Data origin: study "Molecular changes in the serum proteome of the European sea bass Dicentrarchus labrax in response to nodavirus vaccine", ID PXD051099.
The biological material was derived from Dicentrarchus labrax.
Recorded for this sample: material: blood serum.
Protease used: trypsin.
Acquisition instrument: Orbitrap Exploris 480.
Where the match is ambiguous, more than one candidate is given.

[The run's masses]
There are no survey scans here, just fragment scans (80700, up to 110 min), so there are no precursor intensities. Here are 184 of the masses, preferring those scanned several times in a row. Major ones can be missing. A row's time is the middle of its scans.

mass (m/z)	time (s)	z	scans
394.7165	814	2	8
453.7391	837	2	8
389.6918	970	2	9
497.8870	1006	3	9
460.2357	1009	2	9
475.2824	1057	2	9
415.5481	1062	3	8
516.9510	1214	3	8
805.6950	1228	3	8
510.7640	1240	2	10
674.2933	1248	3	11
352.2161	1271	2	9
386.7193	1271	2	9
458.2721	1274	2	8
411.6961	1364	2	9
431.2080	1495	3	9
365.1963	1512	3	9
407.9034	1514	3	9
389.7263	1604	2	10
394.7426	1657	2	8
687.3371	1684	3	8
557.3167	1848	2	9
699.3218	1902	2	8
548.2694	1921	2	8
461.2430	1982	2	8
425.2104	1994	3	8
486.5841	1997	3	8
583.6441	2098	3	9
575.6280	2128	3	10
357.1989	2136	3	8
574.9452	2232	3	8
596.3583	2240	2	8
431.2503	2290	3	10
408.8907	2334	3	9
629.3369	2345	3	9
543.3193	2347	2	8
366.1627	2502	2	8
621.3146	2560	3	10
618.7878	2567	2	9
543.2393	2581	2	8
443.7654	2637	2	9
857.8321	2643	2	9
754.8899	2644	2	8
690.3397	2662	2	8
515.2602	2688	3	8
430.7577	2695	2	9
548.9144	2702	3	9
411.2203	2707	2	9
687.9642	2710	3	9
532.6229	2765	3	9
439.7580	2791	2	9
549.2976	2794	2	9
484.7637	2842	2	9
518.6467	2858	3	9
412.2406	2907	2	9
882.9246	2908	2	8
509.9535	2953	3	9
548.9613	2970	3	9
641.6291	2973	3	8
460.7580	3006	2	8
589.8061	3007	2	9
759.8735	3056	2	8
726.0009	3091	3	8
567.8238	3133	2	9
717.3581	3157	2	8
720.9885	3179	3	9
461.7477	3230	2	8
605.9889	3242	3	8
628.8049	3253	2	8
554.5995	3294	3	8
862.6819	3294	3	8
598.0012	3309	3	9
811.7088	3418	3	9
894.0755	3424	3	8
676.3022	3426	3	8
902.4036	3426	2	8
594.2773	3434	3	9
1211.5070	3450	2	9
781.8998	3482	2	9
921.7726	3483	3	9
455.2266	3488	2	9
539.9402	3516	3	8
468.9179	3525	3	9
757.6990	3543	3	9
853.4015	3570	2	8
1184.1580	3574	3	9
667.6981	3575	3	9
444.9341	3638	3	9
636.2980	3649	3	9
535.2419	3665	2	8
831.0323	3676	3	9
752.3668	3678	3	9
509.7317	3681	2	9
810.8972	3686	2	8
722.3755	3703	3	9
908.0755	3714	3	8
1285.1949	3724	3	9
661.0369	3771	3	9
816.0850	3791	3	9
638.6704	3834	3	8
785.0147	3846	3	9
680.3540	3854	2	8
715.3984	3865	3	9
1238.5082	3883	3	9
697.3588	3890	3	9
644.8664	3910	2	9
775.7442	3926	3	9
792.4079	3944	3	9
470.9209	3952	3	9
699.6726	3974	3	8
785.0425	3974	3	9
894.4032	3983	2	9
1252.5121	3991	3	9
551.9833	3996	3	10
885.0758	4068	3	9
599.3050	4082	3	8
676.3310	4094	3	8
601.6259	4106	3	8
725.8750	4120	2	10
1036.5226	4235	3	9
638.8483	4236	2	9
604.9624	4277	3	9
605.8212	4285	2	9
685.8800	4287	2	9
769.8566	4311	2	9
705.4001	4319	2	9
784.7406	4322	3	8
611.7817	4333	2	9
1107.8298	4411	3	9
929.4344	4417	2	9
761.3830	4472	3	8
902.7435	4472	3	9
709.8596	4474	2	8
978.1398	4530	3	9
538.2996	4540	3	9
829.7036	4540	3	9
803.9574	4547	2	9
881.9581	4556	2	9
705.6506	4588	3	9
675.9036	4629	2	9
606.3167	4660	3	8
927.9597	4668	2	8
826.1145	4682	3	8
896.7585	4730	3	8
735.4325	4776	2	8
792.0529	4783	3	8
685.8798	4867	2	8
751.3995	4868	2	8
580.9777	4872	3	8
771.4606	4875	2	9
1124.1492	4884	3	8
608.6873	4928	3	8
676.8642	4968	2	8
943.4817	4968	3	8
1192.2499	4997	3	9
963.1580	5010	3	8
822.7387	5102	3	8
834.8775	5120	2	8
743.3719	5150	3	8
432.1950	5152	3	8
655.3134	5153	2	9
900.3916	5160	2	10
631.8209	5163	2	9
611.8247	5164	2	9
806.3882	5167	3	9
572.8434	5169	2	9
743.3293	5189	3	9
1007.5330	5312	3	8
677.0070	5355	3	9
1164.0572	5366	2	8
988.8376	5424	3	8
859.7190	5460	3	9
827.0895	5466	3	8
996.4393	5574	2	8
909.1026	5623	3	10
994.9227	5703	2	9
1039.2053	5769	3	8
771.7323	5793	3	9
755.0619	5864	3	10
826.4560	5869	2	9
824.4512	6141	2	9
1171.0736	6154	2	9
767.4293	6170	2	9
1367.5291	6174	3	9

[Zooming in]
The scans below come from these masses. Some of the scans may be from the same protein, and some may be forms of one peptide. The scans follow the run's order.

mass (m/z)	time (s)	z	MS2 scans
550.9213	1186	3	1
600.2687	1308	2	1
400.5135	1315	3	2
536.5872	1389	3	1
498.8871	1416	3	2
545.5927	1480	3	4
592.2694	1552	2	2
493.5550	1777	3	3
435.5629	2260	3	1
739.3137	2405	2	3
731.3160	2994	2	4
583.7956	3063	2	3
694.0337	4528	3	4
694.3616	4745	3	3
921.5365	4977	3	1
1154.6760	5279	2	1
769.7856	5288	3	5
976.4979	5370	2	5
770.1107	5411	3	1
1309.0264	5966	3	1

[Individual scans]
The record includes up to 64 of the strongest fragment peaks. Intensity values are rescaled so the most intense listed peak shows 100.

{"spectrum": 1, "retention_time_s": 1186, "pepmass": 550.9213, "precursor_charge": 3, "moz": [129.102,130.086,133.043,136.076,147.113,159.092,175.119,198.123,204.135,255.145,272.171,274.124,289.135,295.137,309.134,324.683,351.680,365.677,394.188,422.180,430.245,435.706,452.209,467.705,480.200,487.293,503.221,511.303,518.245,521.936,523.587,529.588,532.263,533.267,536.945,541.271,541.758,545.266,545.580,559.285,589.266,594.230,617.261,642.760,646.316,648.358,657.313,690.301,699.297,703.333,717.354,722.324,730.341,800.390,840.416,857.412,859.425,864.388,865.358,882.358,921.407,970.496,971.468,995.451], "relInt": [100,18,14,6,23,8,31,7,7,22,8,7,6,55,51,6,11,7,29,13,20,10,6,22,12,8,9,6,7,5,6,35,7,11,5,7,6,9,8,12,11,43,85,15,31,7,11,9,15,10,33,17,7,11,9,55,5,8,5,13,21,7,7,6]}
Assigned peaks: 175.119 = y1 +R | 272.171 = y2 +P | 430.245 = y4 +SA | 559.285 = y5 +E | 646.316 = y6 +S | 717.354 = y7 +A | 864.388 = y8 +M(ox) | 921.407 = y9 +G | 480.200 = b3 +RC(cam)Y | 617.261 = b4 +H | 309.134 = b4 2+ | 730.341 = b5 +I | 365.677 = b5 2+ | 394.188 = b6 2+ +G | 467.705 = b7 2+ +M(ox) | 503.221 = b8 2+ +A | 690.301 = b12 2+ | 255.145 = y2-NH3 | 541.271 = y5-H2O | 800.390 = y8-CH4SO | 857.412 = y9-CH4SO | 970.496 = y10-CH4SO | 452.209 = a3 | 589.266 = a4 | 529.588 = p-CH4SO 3+ | 133.043 = imm. C(cam) | 136.076 = imm. Y
Proposed peptide: RC(cam)YHIGM(ox)ASESAPR
Conf.: secure, 99%
From: B30.2/SPRY domain-containing protein (si:ch211-14a17.10, A0A8P4GA14)

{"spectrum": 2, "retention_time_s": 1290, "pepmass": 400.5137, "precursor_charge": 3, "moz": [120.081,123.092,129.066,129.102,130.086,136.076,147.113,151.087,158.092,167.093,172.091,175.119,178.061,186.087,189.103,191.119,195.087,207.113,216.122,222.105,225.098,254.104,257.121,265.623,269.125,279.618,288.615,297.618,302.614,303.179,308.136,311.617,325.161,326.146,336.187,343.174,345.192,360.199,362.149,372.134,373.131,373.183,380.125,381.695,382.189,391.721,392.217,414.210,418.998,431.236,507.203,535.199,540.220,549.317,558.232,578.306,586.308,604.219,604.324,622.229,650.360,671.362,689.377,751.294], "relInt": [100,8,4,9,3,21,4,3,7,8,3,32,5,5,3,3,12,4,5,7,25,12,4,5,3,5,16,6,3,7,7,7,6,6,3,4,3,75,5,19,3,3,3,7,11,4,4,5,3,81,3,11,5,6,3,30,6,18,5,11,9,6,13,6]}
Assigned peaks: 175.119 = y1 +R | 303.179 = y2 +Q | 360.199 = y3 +G | 431.236 = y4 +A | 216.122 = y4 2+ | 578.306 = y5 +F | 225.098 = b2 +SH | 372.134 = b3 +M(ox) | 535.199 = b4 +Y | 622.229 = b5 +S | 311.617 = b5 2+ | 158.092 = y1-NH3 | 343.174 = y3-NH3 | 172.091 = y3-NH3 2+ | 414.210 = y4-NH3 | 308.136 = b3-CH4SO | 558.232 = b5-CH4SO | 604.219 = b5-H2O | 302.614 = b5-H2O 2+ | 751.294 = b6-H2O | 507.203 = a4 | 129.066 = int(AG) | 186.087 = int(GQ) | 120.081 = imm. F | 136.076 = imm. Y
Proposed peptide: SHM(ox)YSFAGQR
Conf.: secure, 99%
From: B30.2/SPRY domain-containing protein (si:ch211-14a17.10, A0A8P4GA14)

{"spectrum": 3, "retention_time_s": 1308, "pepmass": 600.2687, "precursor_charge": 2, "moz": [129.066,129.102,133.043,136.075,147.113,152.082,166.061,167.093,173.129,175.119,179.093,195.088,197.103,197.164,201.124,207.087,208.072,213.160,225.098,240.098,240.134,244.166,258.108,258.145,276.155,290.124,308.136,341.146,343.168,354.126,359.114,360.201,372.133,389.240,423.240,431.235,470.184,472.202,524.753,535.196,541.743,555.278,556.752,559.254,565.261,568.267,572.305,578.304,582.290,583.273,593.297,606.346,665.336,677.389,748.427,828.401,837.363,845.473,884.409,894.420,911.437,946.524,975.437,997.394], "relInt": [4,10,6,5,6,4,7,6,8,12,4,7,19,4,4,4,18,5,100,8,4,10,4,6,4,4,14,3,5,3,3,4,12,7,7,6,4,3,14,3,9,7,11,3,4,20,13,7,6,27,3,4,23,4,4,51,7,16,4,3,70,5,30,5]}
The same neutral mass as scan 2, at another charge and at about the same time. Shared peaks include that scan's b2, b3, b4, y1, y3, y4 and y5.
Assigned peaks: 175.119 = y1 +R | 360.201 = y3 +GQ | 431.235 = y4 +A | 578.304 = y5 +F | 665.336 = y6 +S | 828.401 = y7 +Y | 975.437 = y8 +M(ox) | 556.752 = y9 2+ +H | 225.098 = b2 +SH | 372.133 = b3 +M(ox) | 535.196 = b4 +Y | 911.437 = y8-CH4SO | 524.753 = y9-CH4SO 2+ | 207.087 = b2-H2O | 308.136 = b3-CH4SO | 354.126 = b3-H2O | 197.103 = a2 | 568.267 = p-CH4SO 2+ | 129.066 = int(AG) | 136.075 = imm. Y
Proposed peptide: SHM(ox)YSFAGQR
Conf.: secure, 99%
From: B30.2/SPRY domain-containing protein (si:ch211-14a17.10, A0A8P4GA14)

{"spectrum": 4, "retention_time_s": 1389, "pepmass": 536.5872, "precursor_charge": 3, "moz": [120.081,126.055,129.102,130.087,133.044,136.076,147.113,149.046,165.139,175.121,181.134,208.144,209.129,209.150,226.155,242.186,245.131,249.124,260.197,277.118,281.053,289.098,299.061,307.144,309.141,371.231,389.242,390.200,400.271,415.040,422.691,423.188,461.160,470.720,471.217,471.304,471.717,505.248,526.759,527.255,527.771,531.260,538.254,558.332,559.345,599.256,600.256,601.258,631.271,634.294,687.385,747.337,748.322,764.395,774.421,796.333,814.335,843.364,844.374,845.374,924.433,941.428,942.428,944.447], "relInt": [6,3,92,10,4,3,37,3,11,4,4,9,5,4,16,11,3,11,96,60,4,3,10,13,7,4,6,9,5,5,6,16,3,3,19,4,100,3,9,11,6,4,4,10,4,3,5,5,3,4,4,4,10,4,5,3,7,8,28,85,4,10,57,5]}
Assigned peaks: 147.113 = y1 +K | 400.271 = y3 +PR | 471.304 = y4 +A | 558.332 = y5 +S | 687.385 = y6 +E | 774.421 = y7 +S | 461.160 = b3 +C(cam)YH | 631.271 = b5 +IG | 129.102 = y1-H2O | 130.087 = y1-NH3 | 133.044 = a1 | 136.076 = imm. Y
Proposed peptide: C(cam)YHIGMASESAPRK picked at isotope +1
Conf.: favoured, 80%
From: B30.2/SPRY domain-containing protein (si:ch211-14a17.10, A0A8P4GA14), if the peptide is right

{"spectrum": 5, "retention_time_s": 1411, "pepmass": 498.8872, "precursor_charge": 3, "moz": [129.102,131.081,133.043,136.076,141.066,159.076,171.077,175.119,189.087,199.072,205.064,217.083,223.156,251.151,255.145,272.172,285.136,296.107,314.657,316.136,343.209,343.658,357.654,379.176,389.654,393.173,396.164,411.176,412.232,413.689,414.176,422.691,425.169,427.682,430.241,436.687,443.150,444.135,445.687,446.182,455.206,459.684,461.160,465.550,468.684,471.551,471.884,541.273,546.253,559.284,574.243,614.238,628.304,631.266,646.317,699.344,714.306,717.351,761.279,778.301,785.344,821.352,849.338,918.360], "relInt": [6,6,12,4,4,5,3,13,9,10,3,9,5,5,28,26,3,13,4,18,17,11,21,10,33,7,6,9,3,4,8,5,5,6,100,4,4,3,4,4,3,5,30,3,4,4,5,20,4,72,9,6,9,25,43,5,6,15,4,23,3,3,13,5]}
Relative to scan 1, this peptide measures about 156.10 Da lighter. Shared peaks include that scan's y1, y2, y4, y5, y6 and y7. Shifted by that mass, divided by the ion's charge: that scan's b4 to 461.160 (b3 here), b5 to 574.243 (b4 here), b6 2+ to 316.136 (b5 2+ here), b7 2+ to 389.654 (b6 2+ here), b8 2+ to 425.169 (b7 2+ here).
Assigned peaks: 175.119 = y1 +R | 272.172 = y2 +P | 343.209 = y3 +A | 430.241 = y4 +S | 559.284 = y5 +E | 646.317 = y6 +S | 717.351 = y7 +A | 461.160 = b3 +C(cam)YH | 574.243 = b4 +I | 631.266 = b5 +G | 316.136 = b5 2+ | 778.301 = b6 +M(ox) | 389.654 = b6 2+ | 849.338 = b7 +A | 425.169 = b7 2+ | 468.684 = b8 2+ +S | 255.145 = y2-NH3 | 412.232 = y4-H2O | 541.273 = y5-H2O | 628.304 = y6-H2O | 314.657 = y6-H2O 2+ | 699.344 = y7-H2O | 443.150 = b3-H2O | 714.306 = b6-CH4SO | 785.344 = b7-CH4SO | 918.360 = b8-H2O | 459.684 = b8-H2O 2+ | 133.043 = a1 | 296.107 = a2 | 546.253 = a4 | 131.081 = int(AS-CO) | 141.066 = int(AS-H2O) | 159.076 = int(AS) | 189.087 = int(SE-CO) | 199.072 = int(SE-H2O) | 205.064 = int(GM(ox)) | 217.083 = int(SE) | 223.156 = int(HI-CO) | 251.151 = int(HI) | 455.206 = int(HIGM(ox)) | 136.076 = imm. Y
Proposed peptide: C(cam)YHIGM(ox)ASESAPR
Conf.: secure, 99%
From: B30.2/SPRY domain-containing protein (si:ch211-14a17.10, A0A8P4GA14)

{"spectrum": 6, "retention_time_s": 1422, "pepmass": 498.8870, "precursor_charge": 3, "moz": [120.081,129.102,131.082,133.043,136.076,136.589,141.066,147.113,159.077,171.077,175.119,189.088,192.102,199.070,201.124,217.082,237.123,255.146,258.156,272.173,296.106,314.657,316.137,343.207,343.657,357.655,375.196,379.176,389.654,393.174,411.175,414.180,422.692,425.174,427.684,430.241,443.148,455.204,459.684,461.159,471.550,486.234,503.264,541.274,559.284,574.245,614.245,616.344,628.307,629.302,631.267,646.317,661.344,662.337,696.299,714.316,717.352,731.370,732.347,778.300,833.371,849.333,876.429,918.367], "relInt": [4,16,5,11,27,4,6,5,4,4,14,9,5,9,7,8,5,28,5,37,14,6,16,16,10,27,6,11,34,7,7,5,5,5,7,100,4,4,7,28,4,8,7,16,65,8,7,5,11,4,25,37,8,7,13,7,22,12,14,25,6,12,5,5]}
The same precursor as scan 5 and at about the same time. The peaks in common include scan 5's b7 2+, y1, y2, y3, y4, y5, y6 and y7.
Assigned peaks: 175.119 = y1 +R | 272.173 = y2 +P | 136.589 = y2 2+ | 343.207 = y3 +A | 430.241 = y4 +S | 559.284 = y5 +E | 646.317 = y6 +S | 717.352 = y7 +A | 461.159 = b3 +C(cam)YH | 574.245 = b4 +I | 631.267 = b5 +G | 316.137 = b5 2+ | 778.300 = b6 +M(ox) | 389.654 = b6 2+ | 849.333 = b7 +A | 425.174 = b7 2+ | 255.146 = y2-NH3 | 541.274 = y5-H2O | 628.307 = y6-H2O | 314.657 = y6-H2O 2+ | 443.148 = b3-H2O | 918.367 = b8-H2O | 459.684 = b8-H2O 2+ | 133.043 = a1 | 296.106 = a2 | 131.082 = int(AS-CO) | 141.066 = int(AS-H2O) | 159.077 = int(AS) | 189.088 = int(SE-CO) | 199.070 = int(SE-H2O) | 217.082 = int(SE) | 455.204 = int(HIGM(ox)) | 136.076 = imm. Y
Proposed peptide: C(cam)YHIGM(ox)ASESAPR
Conf.: secure, 99%
From: B30.2/SPRY domain-containing protein (si:ch211-14a17.10, A0A8P4GA14)
Probable co-eluting peptide: KITC(cam)SAVDIQNNK, charge 3, m/z 497.59; its peaks: 147.113 = y1 | 375.196 = y3 | 503.264 = b4 | 616.344 = y5 | 731.370 = y6

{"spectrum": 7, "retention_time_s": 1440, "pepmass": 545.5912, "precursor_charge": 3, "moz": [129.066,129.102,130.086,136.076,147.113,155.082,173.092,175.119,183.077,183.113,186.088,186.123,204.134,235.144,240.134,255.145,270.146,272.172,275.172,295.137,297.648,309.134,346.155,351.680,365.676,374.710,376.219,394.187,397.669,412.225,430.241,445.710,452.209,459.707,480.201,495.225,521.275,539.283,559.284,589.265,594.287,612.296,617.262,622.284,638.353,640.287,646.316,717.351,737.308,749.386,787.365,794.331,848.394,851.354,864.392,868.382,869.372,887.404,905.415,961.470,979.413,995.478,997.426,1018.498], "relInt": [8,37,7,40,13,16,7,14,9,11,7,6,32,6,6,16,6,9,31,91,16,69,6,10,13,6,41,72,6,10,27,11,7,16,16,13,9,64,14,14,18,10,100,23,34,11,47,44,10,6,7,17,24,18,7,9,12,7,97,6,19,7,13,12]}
Compared with scan 1, the neutral mass is about 15.99 Da lighter. Recurring here: scan 1's b5 2+, b6 2+, y1, y2, y4, y5, y6 and y7. Moved by the same mass, divided by the ion's charge: that scan's b7 2+ to 459.707, b8 2+ to 495.225, y8 to 848.394, y9 to 905.415.
Assigned peaks: 175.119 = y1 +R | 272.172 = y2 +P | 430.241 = y4 +SA | 559.284 = y5 +E | 646.316 = y6 +S | 717.351 = y7 +A | 848.394 = y8 +M | 905.415 = y9 +G | 1018.498 = y10 +I | 480.201 = b3 +RC(cam)Y | 617.262 = b4 +H | 309.134 = b4 2+ | 365.676 = b5 2+ +I | 787.365 = b6 +G | 394.187 = b6 2+ | 459.707 = b7 2+ +M | 495.225 = b8 2+ +A | 255.145 = y2-NH3 | 412.225 = y4-H2O | 887.404 = y9-H2O | 452.209 = a3 | 589.265 = a4 | 136.076 = imm. Y
Proposed peptide: RC(cam)YHIGMASESAPR
Conf.: secure, 99%
From: B30.2/SPRY domain-containing protein (si:ch211-14a17.10, A0A8P4GA14)

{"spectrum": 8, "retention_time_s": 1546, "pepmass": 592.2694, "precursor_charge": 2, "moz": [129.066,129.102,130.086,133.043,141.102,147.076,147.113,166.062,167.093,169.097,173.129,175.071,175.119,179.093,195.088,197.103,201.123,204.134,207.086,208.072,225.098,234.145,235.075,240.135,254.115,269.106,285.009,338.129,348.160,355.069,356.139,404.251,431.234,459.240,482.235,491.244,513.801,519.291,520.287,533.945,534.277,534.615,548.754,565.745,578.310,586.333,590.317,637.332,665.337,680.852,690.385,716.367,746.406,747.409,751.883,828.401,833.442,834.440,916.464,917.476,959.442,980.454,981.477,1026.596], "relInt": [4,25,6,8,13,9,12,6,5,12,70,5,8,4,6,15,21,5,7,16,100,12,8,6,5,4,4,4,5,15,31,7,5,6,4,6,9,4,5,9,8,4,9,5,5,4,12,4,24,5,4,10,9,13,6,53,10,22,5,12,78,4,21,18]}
Against scan 2, this peptide measures about 16.00 Da lighter. Shared peaks include scan 2's b2, y1, y4 and y5. Moved by the same mass: scan 2's b3 to 356.139.
Assigned peaks: 175.119 = y1 +R | 431.234 = y4 +AGQ | 578.310 = y5 +F | 665.337 = y6 +S | 828.401 = y7 +Y | 959.442 = y8 +M | 548.754 = y9 2+ +H | 225.098 = b2 +SH | 356.139 = b3 +M | 207.086 = b2-H2O | 338.129 = b3-H2O | 197.103 = a2 | 129.066 = int(AG) | 269.106 = int(HM)
Proposed peptide: SHMYSFAGQR
Conf.: secure, 99%
From: B30.2/SPRY domain-containing protein (si:ch211-14a17.10, A0A8P4GA14)
Probable co-eluting peptide: TVM(ox)SGVADAVSK, charge 2, m/z 590.80; its peaks: 147.113 = y1 | 201.123 = b2 | 234.145 = y2 | 348.160 = b3 | 404.251 = y4 | 590.317 = y6 | 746.406 = y8 | 833.442 = y9

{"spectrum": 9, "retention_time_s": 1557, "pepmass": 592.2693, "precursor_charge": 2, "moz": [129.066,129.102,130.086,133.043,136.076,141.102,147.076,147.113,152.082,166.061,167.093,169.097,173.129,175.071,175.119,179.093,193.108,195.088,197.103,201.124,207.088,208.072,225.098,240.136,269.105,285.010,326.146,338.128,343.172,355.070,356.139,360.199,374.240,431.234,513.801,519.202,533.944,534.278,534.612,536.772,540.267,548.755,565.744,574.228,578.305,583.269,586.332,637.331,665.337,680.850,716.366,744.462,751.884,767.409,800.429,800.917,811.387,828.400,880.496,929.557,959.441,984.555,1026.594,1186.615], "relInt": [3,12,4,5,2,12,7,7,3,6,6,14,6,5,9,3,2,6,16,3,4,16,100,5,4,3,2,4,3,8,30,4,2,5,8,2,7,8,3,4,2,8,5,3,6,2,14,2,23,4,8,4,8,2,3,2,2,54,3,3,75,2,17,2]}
Same precursor as scan 8 and at about the same time. Recurring here: that scan's b3, y1, y4, y5, y6, y7, y8 and y9 2+.
Assigned peaks: 175.119 = y1 +R | 360.199 = y3 +GQ | 431.234 = y4 +A | 578.305 = y5 +F | 665.337 = y6 +S | 828.400 = y7 +Y | 959.441 = y8 +M | 548.755 = y9 2+ +H | 225.098 = b2 +SH | 356.139 = b3 +M | 519.202 = b4 +Y | 343.172 = y3-NH3 | 207.088 = b2-H2O | 338.128 = b3-H2O | 197.103 = a2 | 583.269 = p-H2O 2+ | 129.066 = int(AG) | 269.105 = int(HM) | 136.076 = imm. Y
Proposed peptide: SHMYSFAGQR
Conf.: secure, 99%
From: B30.2/SPRY domain-containing protein (si:ch211-14a17.10, A0A8P4GA14)

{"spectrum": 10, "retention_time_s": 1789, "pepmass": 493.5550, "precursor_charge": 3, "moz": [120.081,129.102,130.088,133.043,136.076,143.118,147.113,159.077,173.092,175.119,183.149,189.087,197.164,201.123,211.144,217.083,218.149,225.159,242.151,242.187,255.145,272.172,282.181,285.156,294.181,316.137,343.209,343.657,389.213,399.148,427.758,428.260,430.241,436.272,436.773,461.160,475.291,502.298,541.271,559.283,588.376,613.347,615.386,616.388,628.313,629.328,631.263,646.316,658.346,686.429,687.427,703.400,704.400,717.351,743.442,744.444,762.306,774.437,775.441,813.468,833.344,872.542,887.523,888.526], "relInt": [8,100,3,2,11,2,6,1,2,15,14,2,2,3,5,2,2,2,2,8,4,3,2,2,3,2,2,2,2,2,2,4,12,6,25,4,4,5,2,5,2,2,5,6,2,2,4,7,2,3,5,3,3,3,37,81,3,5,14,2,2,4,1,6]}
Relative to scan 6, this peptide measures about 16.00 Da lighter. The peaks in common include scan 6's b5 2+, y1, y2, y3, y4, y5, y6 and y7. Moved by the same mass: that scan's b6 to 762.306, b7 to 833.344.
Assigned peaks: 175.119 = y1 +R | 272.172 = y2 +P | 343.209 = y3 +A | 430.241 = y4 +S | 559.283 = y5 +E | 646.316 = y6 +S | 717.351 = y7 +A | 461.160 = b3 +C(cam)YH | 631.263 = b5 +IG | 316.137 = b5 2+ | 762.306 = b6 +M | 833.344 = b7 +A | 255.145 = y2-NH3 | 541.271 = y5-H2O | 133.043 = a1 | 136.076 = imm. Y
Proposed peptide: C(cam)YHIGMASESAPR
Conf.: secure, 99%
From: B30.2/SPRY domain-containing protein (si:ch211-14a17.10, A0A8P4GA14)
Probable co-eluting peptide: LKGALLVDR, charge 2, m/z 492.81; its peaks: 242.187 = b2 | 389.213 = y3 | 502.298 = y4 | 615.386 = y5 | 743.442 = y7

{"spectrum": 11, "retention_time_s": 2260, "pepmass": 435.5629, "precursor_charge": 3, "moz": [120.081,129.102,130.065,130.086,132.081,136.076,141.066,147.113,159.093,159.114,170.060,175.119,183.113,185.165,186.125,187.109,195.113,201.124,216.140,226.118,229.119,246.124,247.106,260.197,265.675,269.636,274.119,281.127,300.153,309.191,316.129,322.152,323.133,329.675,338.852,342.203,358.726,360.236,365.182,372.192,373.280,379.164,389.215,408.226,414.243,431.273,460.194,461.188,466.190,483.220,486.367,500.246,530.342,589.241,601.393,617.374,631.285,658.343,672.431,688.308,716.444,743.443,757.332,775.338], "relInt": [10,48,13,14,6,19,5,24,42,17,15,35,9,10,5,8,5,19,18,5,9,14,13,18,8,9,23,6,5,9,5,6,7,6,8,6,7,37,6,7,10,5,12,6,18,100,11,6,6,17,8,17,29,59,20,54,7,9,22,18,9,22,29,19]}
Assigned peaks: 175.119 = y1 +R | 360.236 = y3 +GK | 431.273 = y4 +A | 216.140 = y4 2+ | 530.342 = y5 +V | 265.675 = y5 2+ | 617.374 = y6 +S | 309.191 = y6 2+ | 716.444 = y7 +V | 358.726 = y7 2+ | 414.243 = y8 2+ +E(-h2o) | 589.241 = b4 | 688.308 = b5 +V | 775.338 = b6 +S | 274.119 = b2-H2O | 460.194 = b3-H2O | 757.332 = b6-H2O | 159.114 = int(VS-CO) | 186.125 = int(GK) | 187.109 = int(VS) | 136.076 = imm. Y | 159.093 = imm. W
Proposed peptide: QYWE(-h2o)VSVAGKR
Conf.: probable, 90%
From: B30.2/SPRY domain-containing protein (si:ch211-14a17.10, A0A8P4GA14)

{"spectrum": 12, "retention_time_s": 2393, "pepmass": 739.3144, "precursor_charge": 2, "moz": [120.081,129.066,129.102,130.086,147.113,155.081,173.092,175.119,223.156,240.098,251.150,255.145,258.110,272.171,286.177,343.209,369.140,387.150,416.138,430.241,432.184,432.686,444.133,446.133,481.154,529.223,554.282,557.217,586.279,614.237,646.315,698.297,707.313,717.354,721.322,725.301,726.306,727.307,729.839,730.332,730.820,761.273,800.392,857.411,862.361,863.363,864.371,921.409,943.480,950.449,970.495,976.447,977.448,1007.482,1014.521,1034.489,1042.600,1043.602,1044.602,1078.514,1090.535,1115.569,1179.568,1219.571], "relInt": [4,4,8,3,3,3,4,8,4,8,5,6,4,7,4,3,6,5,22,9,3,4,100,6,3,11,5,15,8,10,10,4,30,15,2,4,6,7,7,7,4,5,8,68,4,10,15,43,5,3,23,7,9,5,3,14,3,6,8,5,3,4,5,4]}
Relative to scan 6, this peptide measures about 17.02 Da lighter. Recurring here: that scan's y1, y2, y3, y4, y6 and y7. Shifted by that mass: scan 6's b3 to 444.133, b4 to 557.217, b5 to 614.237, b6 to 761.273.
Assigned peaks: 175.119 = y1 +R | 272.171 = y2 +P | 343.209 = y3 +A | 430.241 = y4 +S | 646.315 = y6 +SE | 717.354 = y7 +A | 921.409 = y9 +GM(ox) | 1034.489 = y10 +I | 586.279 = y11 2+ +H | 444.133 = b3 +C(pyrocam)YH | 557.217 = b4 +I | 614.237 = b5 +G | 761.273 = b6 +M(ox) | 255.145 = y2-NH3 | 800.392 = y8-CH4SO | 857.411 = y9-CH4SO | 970.495 = y10-CH4SO | 554.282 = y11-CH4SO 2+ | 416.138 = a3 | 529.223 = a4 | 707.313 = p-CH4SO 2+ | 223.156 = int(HI-CO) | 251.150 = int(HI)
Proposed peptide: C(pyrocam)YHIGM(ox)ASESAPR
Conf.: favoured, 75%
From: B30.2/SPRY domain-containing protein (si:ch211-14a17.10, A0A8P4GA14), if the peptide is right

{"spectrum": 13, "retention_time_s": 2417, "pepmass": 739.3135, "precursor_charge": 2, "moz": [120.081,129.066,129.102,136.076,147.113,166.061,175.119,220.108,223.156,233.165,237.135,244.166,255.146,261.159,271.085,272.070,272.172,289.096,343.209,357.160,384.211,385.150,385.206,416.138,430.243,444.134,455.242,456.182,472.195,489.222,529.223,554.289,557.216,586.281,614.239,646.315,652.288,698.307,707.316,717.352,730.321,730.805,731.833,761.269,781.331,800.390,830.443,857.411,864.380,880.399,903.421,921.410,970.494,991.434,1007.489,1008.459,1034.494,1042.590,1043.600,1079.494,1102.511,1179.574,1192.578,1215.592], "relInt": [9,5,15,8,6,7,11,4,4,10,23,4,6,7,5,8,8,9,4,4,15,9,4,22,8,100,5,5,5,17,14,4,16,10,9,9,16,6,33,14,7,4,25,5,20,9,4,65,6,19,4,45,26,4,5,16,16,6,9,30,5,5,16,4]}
Compared with scan 6, this peptide measures about 17.03 Da lighter. Shared peaks include that scan's y1, y2, y3, y4, y6 and y7. Moved by the same mass: scan 6's b3 to 444.134, b4 to 557.216, b5 to 614.239, b6 to 761.269.
Assigned peaks: 175.119 = y1 +R | 272.172 = y2 +P | 343.209 = y3 +A | 430.243 = y4 +S | 646.315 = y6 +SE | 717.352 = y7 +A | 864.380 = y8 +M(ox) | 921.410 = y9 +G | 1034.494 = y10 +I | 586.281 = y11 2+ +H | 444.134 = b3 +C(pyrocam)YH | 557.216 = b4 +I | 614.239 = b5 +G | 761.269 = b6 +M(ox) | 255.146 = y2-NH3 | 800.390 = y8-CH4SO | 857.411 = y9-CH4SO | 970.494 = y10-CH4SO | 416.138 = a3 | 529.223 = a4 | 707.316 = p-CH4SO 2+ | 730.805 = p-NH3 2+ | 136.076 = imm. Y
Proposed peptide: C(pyrocam)YHIGM(ox)ASESAPR
Conf.: favoured, 75%
From: B30.2/SPRY domain-containing protein (si:ch211-14a17.10, A0A8P4GA14), if the peptide is right

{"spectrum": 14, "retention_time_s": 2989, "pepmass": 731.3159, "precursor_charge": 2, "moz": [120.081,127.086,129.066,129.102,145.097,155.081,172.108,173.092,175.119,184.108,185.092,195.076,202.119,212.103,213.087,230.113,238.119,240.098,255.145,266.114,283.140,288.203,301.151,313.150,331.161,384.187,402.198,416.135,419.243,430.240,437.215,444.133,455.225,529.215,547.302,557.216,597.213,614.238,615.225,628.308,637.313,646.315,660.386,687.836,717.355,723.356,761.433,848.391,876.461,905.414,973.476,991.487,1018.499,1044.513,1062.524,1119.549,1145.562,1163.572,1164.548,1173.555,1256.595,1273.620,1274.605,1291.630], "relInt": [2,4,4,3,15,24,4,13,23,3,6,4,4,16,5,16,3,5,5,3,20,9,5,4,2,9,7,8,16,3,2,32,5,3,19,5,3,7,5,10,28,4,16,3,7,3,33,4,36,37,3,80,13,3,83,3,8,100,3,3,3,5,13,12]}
Against scan 10, this peptide measures about 17.03 Da lighter. The peaks in common include scan 10's y1, y4, y6 and y7. Shifted by that mass: scan 10's b3 to 444.133, b5 to 614.238.
Assigned peaks: 175.119 = y1 +R | 430.240 = y4 +SAP | 646.315 = y6 +SE | 717.355 = y7 +A | 848.391 = y8 +M | 905.414 = y9 +G | 1018.499 = y10 +I | 444.133 = b3 +C(pyrocam)YH | 557.216 = b4 +I | 614.238 = b5 +G | 255.145 = y2-NH3 | 628.308 = y6-H2O | 416.135 = a3
Proposed peptide: C(pyrocam)YHIGMASESAPR
Conf.: favoured, 70%
From: B30.2/SPRY domain-containing protein (si:ch211-14a17.10, A0A8P4GA14), if the peptide is right

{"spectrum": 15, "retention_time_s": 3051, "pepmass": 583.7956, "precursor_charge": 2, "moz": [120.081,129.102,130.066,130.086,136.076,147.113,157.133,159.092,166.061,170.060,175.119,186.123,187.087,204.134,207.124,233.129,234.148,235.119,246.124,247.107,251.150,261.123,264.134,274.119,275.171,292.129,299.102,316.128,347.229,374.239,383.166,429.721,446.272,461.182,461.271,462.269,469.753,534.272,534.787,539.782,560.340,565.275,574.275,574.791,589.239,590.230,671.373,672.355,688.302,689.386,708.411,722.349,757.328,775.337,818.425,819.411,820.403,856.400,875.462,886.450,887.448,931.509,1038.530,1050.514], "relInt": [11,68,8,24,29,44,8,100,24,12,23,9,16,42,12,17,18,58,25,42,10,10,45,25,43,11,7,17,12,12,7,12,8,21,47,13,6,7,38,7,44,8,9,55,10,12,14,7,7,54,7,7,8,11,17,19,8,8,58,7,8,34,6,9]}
Assigned peaks: 147.113 = y1 +K | 204.134 = y2 +G | 275.171 = y3 +A | 374.239 = y4 +V | 461.271 = y5 +S | 560.340 = y6 +V | 689.386 = y7 +E | 875.462 = y8 +W | 1038.530 = y9 +Y | 292.129 = b2 +QY | 129.102 = y1-H2O | 130.086 = y1-NH3 | 186.123 = y2-H2O | 671.373 = y7-H2O | 672.355 = y7-NH3 | 429.721 = y8-NH3 2+ | 274.119 = b2-H2O | 461.182 = b3-NH3 | 589.239 = b4-H2O | 590.230 = b4-NH3 | 688.302 = b5-H2O | 775.337 = b6-H2O | 264.134 = a2 | 574.791 = p-H2O 2+ | 316.128 = int(WE) | 136.076 = imm. Y | 159.092 = imm. W
Proposed peptide: QYWEVSVAGK
Conf.: secure, 99%
From: B30.2/SPRY domain-containing protein (si:ch211-14a17.10, A0A8P4GA14)

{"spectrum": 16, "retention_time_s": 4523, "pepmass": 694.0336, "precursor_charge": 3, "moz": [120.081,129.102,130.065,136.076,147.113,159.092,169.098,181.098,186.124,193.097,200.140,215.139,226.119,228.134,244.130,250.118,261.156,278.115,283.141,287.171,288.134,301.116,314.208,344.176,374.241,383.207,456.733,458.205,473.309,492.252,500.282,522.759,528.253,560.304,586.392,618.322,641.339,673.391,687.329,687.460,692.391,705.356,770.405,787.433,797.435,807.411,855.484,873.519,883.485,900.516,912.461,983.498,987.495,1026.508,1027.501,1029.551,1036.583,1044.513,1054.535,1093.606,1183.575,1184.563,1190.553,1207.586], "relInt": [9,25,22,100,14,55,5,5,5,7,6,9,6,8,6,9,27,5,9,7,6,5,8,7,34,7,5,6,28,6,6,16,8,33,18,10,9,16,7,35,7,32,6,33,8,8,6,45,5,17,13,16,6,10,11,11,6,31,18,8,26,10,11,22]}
Assigned peaks: 147.113 = y1 +K | 261.156 = y2 +N | 374.241 = y3 +L | 473.309 = y4 +V | 586.392 = y5 +I | 873.519 = y7 +WT | 1036.583 = y8 +Y | 1093.606 = y9 +G | 186.124 = b2 +KG | 287.171 = b3 +T | 618.322 = b6 +PSF | 705.356 = b7 +S | 987.495 = b10 +PAN | 1044.513 = b11 +G | 522.759 = b11 2+ | 1207.586 = b12 +Y | 129.102 = y1-H2O | 244.130 = y2-NH3 | 169.098 = b2-NH3 | 344.176 = b7-H2O 2+ | 1026.508 = b11-H2O | 1190.553 = b12-NH3 | 200.140 = int(LN-CO) | 215.139 = int(TI) | 228.134 = int(LN) | 283.141 = int(PAN) | 288.134 = int(WT) | 314.208 = int(TIV) | 120.081 = imm. F | 136.076 = imm. Y | 159.092 = imm. W
Proposed peptide: KGTPSFSPANGYWTIVLNK
Conf.: secure, 99%
From: B30.2/SPRY domain-containing protein (si:ch211-14a17.10, A0A8P4GA14)

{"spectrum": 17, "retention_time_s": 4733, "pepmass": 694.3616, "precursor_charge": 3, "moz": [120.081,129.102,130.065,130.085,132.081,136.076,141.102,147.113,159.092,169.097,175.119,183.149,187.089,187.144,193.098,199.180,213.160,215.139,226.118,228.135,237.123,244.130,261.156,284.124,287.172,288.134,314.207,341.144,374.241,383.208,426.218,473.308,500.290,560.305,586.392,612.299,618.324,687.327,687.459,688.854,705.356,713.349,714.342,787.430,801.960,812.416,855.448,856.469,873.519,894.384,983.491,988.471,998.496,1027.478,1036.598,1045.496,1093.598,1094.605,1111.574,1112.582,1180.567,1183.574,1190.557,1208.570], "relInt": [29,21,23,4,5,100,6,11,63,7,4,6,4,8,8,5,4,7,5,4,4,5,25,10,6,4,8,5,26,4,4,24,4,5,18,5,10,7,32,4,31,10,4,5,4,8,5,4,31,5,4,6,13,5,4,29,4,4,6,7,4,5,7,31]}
Against scan 16, the neutral mass is about 0.98 Da heavier. Shared peaks include that scan's b7, y1, y2, y3, y4, y5, y7 and y9. Moved by the same mass: that scan's b10 to 988.471, b11 to 1045.496.
Assigned peaks: 147.113 = y1 +K | 261.156 = y2 +N | 374.241 = y3 +L | 473.308 = y4 +V | 586.392 = y5 +I | 873.519 = y7 +WT | 1093.598 = y9 +GY | 287.172 = b3 +KGT | 618.324 = b6 +PSF | 705.356 = b7 +S | 988.471 = b10 +PAN(deam) | 1045.496 = b11 +G | 129.102 = y1-H2O | 130.085 = y1-NH3 | 244.130 = y2-NH3 | 169.097 = b2-NH3 | 1027.478 = b11-H2O | 1190.557 = b12-H2O | 187.144 = int(TI-CO) | 213.160 = int(IV) | 215.139 = int(TI) | 228.135 = int(LN) | 284.124 = int(PAN(deam)) | 288.134 = int(WT) | 314.207 = int(TIV) | 341.144 = int(PAN(deam)G) | 500.290 = int(WTIV) | 120.081 = imm. F | 136.076 = imm. Y | 159.092 = imm. W | 1094.605 = y9 iso1
Proposed peptide: KGTPSFSPAN(deam)GYWTIVLNK
Conf.: probable, 95%
From: B30.2/SPRY domain-containing protein (si:ch211-14a17.10, A0A8P4GA14)

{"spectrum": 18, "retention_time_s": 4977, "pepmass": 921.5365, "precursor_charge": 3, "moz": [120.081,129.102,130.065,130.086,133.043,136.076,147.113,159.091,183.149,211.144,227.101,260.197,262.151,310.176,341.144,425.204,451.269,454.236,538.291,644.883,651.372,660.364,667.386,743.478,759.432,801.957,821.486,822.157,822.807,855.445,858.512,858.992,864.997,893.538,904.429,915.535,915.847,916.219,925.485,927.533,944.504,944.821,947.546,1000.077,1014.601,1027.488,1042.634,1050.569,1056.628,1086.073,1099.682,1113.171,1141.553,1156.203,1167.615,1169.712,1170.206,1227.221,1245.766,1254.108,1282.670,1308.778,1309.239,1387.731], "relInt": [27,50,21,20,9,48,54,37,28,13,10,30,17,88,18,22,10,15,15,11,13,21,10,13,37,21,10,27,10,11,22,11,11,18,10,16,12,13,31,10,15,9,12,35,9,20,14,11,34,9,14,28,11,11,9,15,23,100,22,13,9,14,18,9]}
Assigned peaks: 147.113 = y1 +K | 310.176 = y2 +Y | 425.204 = y3 +D | 538.291 = y4 +L | 651.372 = y5 +L | 821.486 = y7 +GI | 1245.766 = y11 | 801.957 = y14 2+ +QTQ | 644.883 = b12 2+ | 759.432 = b14 2+ +TQ | 1000.077 = b19 2+ | 1056.628 = b20 2+ +I | 1113.171 = b21 2+ +L | 1169.712 = b22 2+ +L | 1227.221 = b23 2+ +D | 129.102 = y1-H2O | 130.086 = y1-NH3 | 947.546 = b9-NH3 | 915.535 = p-H2O 3+ | 915.847 = p-NH3 3+ | 183.149 = int(IP-CO) | 211.144 = int(IP) | 136.076 = imm. Y | 1170.206 = b22 2+ iso1
Proposed peptide: AIDRRPAAIPVQTQPLTLGILLDYK
Conf.: probable, 90%
From: B30.2/SPRY domain-containing protein (si:ch211-14a17.10, A0A8P4GA14)

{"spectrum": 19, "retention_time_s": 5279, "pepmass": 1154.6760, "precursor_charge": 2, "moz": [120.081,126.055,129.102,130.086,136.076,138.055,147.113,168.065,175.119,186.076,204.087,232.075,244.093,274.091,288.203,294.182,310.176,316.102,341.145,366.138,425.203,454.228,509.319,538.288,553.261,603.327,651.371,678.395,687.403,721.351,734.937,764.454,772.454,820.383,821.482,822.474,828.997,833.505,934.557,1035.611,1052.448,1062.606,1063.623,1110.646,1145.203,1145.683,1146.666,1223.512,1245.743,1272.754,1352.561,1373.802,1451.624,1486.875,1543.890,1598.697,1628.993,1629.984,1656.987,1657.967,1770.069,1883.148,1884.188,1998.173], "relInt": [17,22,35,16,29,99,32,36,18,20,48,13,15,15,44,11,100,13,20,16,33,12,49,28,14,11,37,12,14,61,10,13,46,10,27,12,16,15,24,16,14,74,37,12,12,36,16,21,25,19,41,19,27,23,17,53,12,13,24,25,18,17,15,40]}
Assigned peaks: 147.113 = y1 +K | 310.176 = y2 +Y | 425.203 = y3 +D | 538.288 = y4 +L | 651.371 = y5 +L | 764.454 = y6 +I | 821.482 = y7 +G | 1035.611 = y9 +TL | 1245.743 = y11 +PL | 509.319 = b5 | 833.505 = b8 +PVQ | 934.557 = b9 +T | 1062.606 = b10 +Q | 1272.754 = b12 +PL | 1373.802 = b13 +T | 687.403 = b13 2+ | 1486.875 = b14 +L | 1543.890 = b15 +G | 772.454 = b15 2+ | 1656.987 = b16 +I | 828.997 = b16 2+ | 1770.069 = b17 +L | 1883.148 = b18 +L | 1998.173 = b19 +D | 129.102 = y1-H2O | 130.086 = y1-NH3 | 678.395 = b13-H2O 2+ | 734.937 = b14-H2O 2+ | 1628.993 = a16 | 136.076 = imm. Y | 1629.984 = a16 iso1
Proposed peptide: RPAAIPVQTQPLTLGILLDYK picked at isotope +1
Conf.: secure, 99%
From: B30.2/SPRY domain-containing protein (si:ch211-14a17.10, A0A8P4GA14)

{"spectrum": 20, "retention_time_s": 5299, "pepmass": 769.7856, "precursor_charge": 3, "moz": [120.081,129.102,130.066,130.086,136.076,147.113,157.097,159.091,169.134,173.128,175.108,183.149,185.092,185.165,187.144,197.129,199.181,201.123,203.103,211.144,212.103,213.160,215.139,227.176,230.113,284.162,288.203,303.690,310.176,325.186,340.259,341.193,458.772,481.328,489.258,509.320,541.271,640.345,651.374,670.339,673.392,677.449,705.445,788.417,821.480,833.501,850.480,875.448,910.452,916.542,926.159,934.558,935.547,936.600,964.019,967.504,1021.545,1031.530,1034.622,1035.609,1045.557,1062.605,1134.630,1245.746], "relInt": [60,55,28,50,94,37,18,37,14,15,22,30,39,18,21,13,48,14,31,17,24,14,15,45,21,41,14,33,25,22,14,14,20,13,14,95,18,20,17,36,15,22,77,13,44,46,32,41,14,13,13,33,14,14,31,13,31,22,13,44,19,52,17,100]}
Compared with scan 18, this peptide measures about 455.25 Da lighter. Shared peaks include scan 18's y1, y2, y5, y7 and y11.
Assigned peaks: 147.113 = y1 +K | 310.176 = y2 +Y | 651.374 = y5 +LLD | 821.480 = y7 +GI | 1035.609 = y9 +TL | 1245.746 = y11 +PL | 509.320 = b5 | 303.690 = b6 2+ +P | 705.445 = b7 +V | 833.501 = b8 +Q | 1062.605 = b10 +TQ | 129.102 = y1-H2O | 130.086 = y1-NH3 | 916.542 = b9-H2O | 458.772 = b9-H2O 2+ | 481.328 = a5 | 677.449 = a7 | 169.134 = int(PV-CO) | 183.149 = int(IP-CO) | 187.144 = int(LT-CO) | 197.129 = int(PV) | 199.181 = int(IL-CO) | 211.144 = int(IP) | 212.103 = int(QT-H2O) | 215.139 = int(LT) | 227.176 = int(IL) | 230.113 = int(QT) | 325.186 = int(PVQ) | 340.259 = int(ILL) | 136.076 = imm. Y
Proposed peptide: RPAAIPVQTQPLTLGILLDYK
Conf.: secure, 99%
From: B30.2/SPRY domain-containing protein (si:ch211-14a17.10, A0A8P4GA14)

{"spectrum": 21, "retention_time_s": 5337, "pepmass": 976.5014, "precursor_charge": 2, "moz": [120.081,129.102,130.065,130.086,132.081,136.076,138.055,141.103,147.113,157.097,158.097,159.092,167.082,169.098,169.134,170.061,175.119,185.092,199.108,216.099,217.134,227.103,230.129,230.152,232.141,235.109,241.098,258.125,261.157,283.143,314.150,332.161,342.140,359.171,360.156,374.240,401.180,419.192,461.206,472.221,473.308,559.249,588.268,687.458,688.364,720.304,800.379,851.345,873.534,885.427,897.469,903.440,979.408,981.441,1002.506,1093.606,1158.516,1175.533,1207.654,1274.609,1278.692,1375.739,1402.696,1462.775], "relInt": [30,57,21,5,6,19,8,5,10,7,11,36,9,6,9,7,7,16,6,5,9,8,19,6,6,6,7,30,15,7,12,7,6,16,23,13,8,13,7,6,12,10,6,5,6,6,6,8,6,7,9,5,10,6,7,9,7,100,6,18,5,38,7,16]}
Compared with scan 16, the neutral mass is about 128.09 Da lighter. The peaks in common include that scan's y1, y2, y3, y4 and y9.
Assigned peaks: 147.113 = y1 +K | 261.157 = y2 +N | 374.240 = y3 +L | 473.308 = y4 +V | 1093.606 = y9 | 1207.654 = y10 +N | 1278.692 = y11 +A | 1375.739 = y12 +P | 1462.775 = y13 +S | 897.469 = y16 2+ +PSF | 129.102 = y1-H2O | 130.086 = y1-NH3 | 472.221 = b5-H2O | 559.249 = b6-H2O | 283.143 = int(PAN) | 314.150 = int(PSF-H2O) | 332.161 = int(PSF) | 419.192 = int(PSFS) | 120.081 = imm. F | 136.076 = imm. Y | 159.092 = imm. W
Proposed peptide: GTPSFSPANGYWTIVLNK
Conf.: secure, 99%
From: B30.2/SPRY domain-containing protein (si:ch211-14a17.10, A0A8P4GA14)

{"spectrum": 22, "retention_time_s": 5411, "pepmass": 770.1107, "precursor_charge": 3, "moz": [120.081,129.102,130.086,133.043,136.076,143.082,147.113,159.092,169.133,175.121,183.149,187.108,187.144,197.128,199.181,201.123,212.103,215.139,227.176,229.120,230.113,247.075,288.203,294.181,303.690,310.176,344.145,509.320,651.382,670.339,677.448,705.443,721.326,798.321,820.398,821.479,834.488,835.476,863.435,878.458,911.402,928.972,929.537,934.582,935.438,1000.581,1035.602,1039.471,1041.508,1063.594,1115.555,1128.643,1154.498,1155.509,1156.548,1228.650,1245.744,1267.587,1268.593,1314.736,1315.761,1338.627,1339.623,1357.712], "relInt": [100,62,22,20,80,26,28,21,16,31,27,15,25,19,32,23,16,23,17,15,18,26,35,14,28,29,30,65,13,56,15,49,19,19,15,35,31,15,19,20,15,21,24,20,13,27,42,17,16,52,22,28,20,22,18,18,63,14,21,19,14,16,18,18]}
Against scan 20, this peptide measures about 0.98 Da heavier. Recurring here: that scan's b5, b6 2+, b7, y1, y2, y7, y9 and y11. Shifted by that mass: scan 20's b8 to 834.488, b10 to 1063.594.
Assigned peaks: 147.113 = y1 +K | 310.176 = y2 +Y | 821.479 = y7 | 1035.602 = y9 +TL | 1245.744 = y11 +PL | 509.320 = b5 | 303.690 = b6 2+ +P | 705.443 = b7 +V | 834.488 = b8 +Q(deam) | 1063.594 = b10 +TQ | 129.102 = y1-H2O | 130.086 = y1-NH3 | 677.448 = a7 | 136.076 = imm. Y
Proposed peptide: RPAAIPVQ(deam)TQPLTLGILLDYK
Conf.: probable, 95%
From: B30.2/SPRY domain-containing protein (si:ch211-14a17.10, A0A8P4GA14)

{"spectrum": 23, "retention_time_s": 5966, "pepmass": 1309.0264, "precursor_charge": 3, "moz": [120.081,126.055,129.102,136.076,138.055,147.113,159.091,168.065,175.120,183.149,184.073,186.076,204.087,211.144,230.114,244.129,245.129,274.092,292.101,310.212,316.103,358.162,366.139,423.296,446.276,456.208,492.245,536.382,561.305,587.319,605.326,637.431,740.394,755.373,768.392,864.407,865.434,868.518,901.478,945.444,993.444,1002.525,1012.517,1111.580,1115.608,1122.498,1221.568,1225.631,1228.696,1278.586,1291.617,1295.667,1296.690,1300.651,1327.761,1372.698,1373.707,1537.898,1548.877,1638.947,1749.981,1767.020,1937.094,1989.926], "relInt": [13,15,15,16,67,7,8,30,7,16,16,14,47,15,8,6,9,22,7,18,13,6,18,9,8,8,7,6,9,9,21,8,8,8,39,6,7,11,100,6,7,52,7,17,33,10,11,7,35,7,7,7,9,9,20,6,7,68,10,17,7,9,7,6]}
Assigned peaks: 147.113 = y1 +K | 446.276 = y3 +WI | 561.305 = y4 +D | 901.478 = y8 | 1002.525 = y9 +T | 1115.608 = y10 +L | 1228.696 = y11 +L | 1327.761 = y12 +V | 1537.898 = y14 +PI | 1638.947 = y15 +T | 1767.020 = y16 +Q | 1937.094 = y18 +GI | 492.245 = b4 | 605.326 = b5 +I | 768.392 = b6 +Y | 1012.517 = b8 +PF | 1111.580 = b9 +V | 1225.631 = b10 +N | 1372.698 = b11 +F | 945.444 = b15 2+ | 129.102 = y1-H2O | 1749.981 = y16-NH3 | 587.319 = b5-H2O | 740.394 = a6 | 183.149 = int(PI-CO) | 211.144 = int(PI) | 230.114 = int(QT) | 244.129 = int(DK) | 245.129 = int(PF) | 310.212 = int(PIV) | 358.162 = int(VEE) | 423.296 = int(PIVL) | 456.208 = int(PGSVD) | 536.382 = int(PIVLL) | 637.431 = int(PIVLLT) | 120.081 = imm. F | 136.076 = imm. Y | 159.091 = imm. W | 1373.707 = b11 iso1
Proposed peptide: FTDKIYPFVNFC(cam)VEEVGIQTPIVLLTPGSVDWIK
Conf.: secure, 99%
From: B30.2/SPRY domain-containing protein (si:ch211-14a17.10, A0A8P4GA14)

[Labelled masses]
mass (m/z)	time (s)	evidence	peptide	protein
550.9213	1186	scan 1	RC(cam)YHIGM(ox)ASESAPR	si:ch211-14a17.10
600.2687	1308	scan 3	SHM(ox)YSFAGQR	si:ch211-14a17.10
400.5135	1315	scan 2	SHM(ox)YSFAGQR	si:ch211-14a17.10
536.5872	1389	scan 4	C(cam)YHIGMASESAPRK picked at isotope +1 (uncertain)	si:ch211-14a17.10, if the peptide is right
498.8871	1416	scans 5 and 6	C(cam)YHIGM(ox)ASESAPR	si:ch211-14a17.10
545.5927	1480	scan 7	RC(cam)YHIGMASESAPR	si:ch211-14a17.10
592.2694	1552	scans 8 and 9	SHMYSFAGQR	si:ch211-14a17.10
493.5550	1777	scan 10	C(cam)YHIGMASESAPR	si:ch211-14a17.10
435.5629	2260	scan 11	QYWE(-h2o)VSVAGKR	si:ch211-14a17.10
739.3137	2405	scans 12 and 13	C(pyrocam)YHIGM(ox)ASESAPR (uncertain)	si:ch211-14a17.10, if the peptide is right
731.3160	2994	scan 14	C(pyrocam)YHIGMASESAPR (uncertain)	si:ch211-14a17.10, if the peptide is right
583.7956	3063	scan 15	QYWEVSVAGK	si:ch211-14a17.10
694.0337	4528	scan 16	KGTPSFSPANGYWTIVLNK	si:ch211-14a17.10
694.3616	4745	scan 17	KGTPSFSPAN(deam)GYWTIVLNK	si:ch211-14a17.10
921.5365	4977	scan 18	AIDRRPAAIPVQTQPLTLGILLDYK	si:ch211-14a17.10
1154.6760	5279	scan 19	RPAAIPVQTQPLTLGILLDYK picked at isotope +1	si:ch211-14a17.10
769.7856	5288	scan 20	RPAAIPVQTQPLTLGILLDYK	si:ch211-14a17.10
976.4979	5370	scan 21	GTPSFSPANGYWTIVLNK	si:ch211-14a17.10
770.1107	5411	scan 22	RPAAIPVQ(deam)TQPLTLGILLDYK	si:ch211-14a17.10
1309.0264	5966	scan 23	FTDKIYPFVNFC(cam)VEEVGIQTPIVLLTPGSVDWIK	si:ch211-14a17.10

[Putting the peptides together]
- Scans 1, 2, 3, 5, 6, 7, 8, 9, 10, 11, 15, 16, 17, 18, 19, 20, 21, 22 and 23: 10 peptides of B30.2/SPRY domain-containing protein (si:ch211-14a17.10, A0A8P4GA14). These scans cover residues 1452-1494, 1500-1524 and 1537-1580 of its 1580 residues. Scans 4, 12, 13 and 14 may belong here too.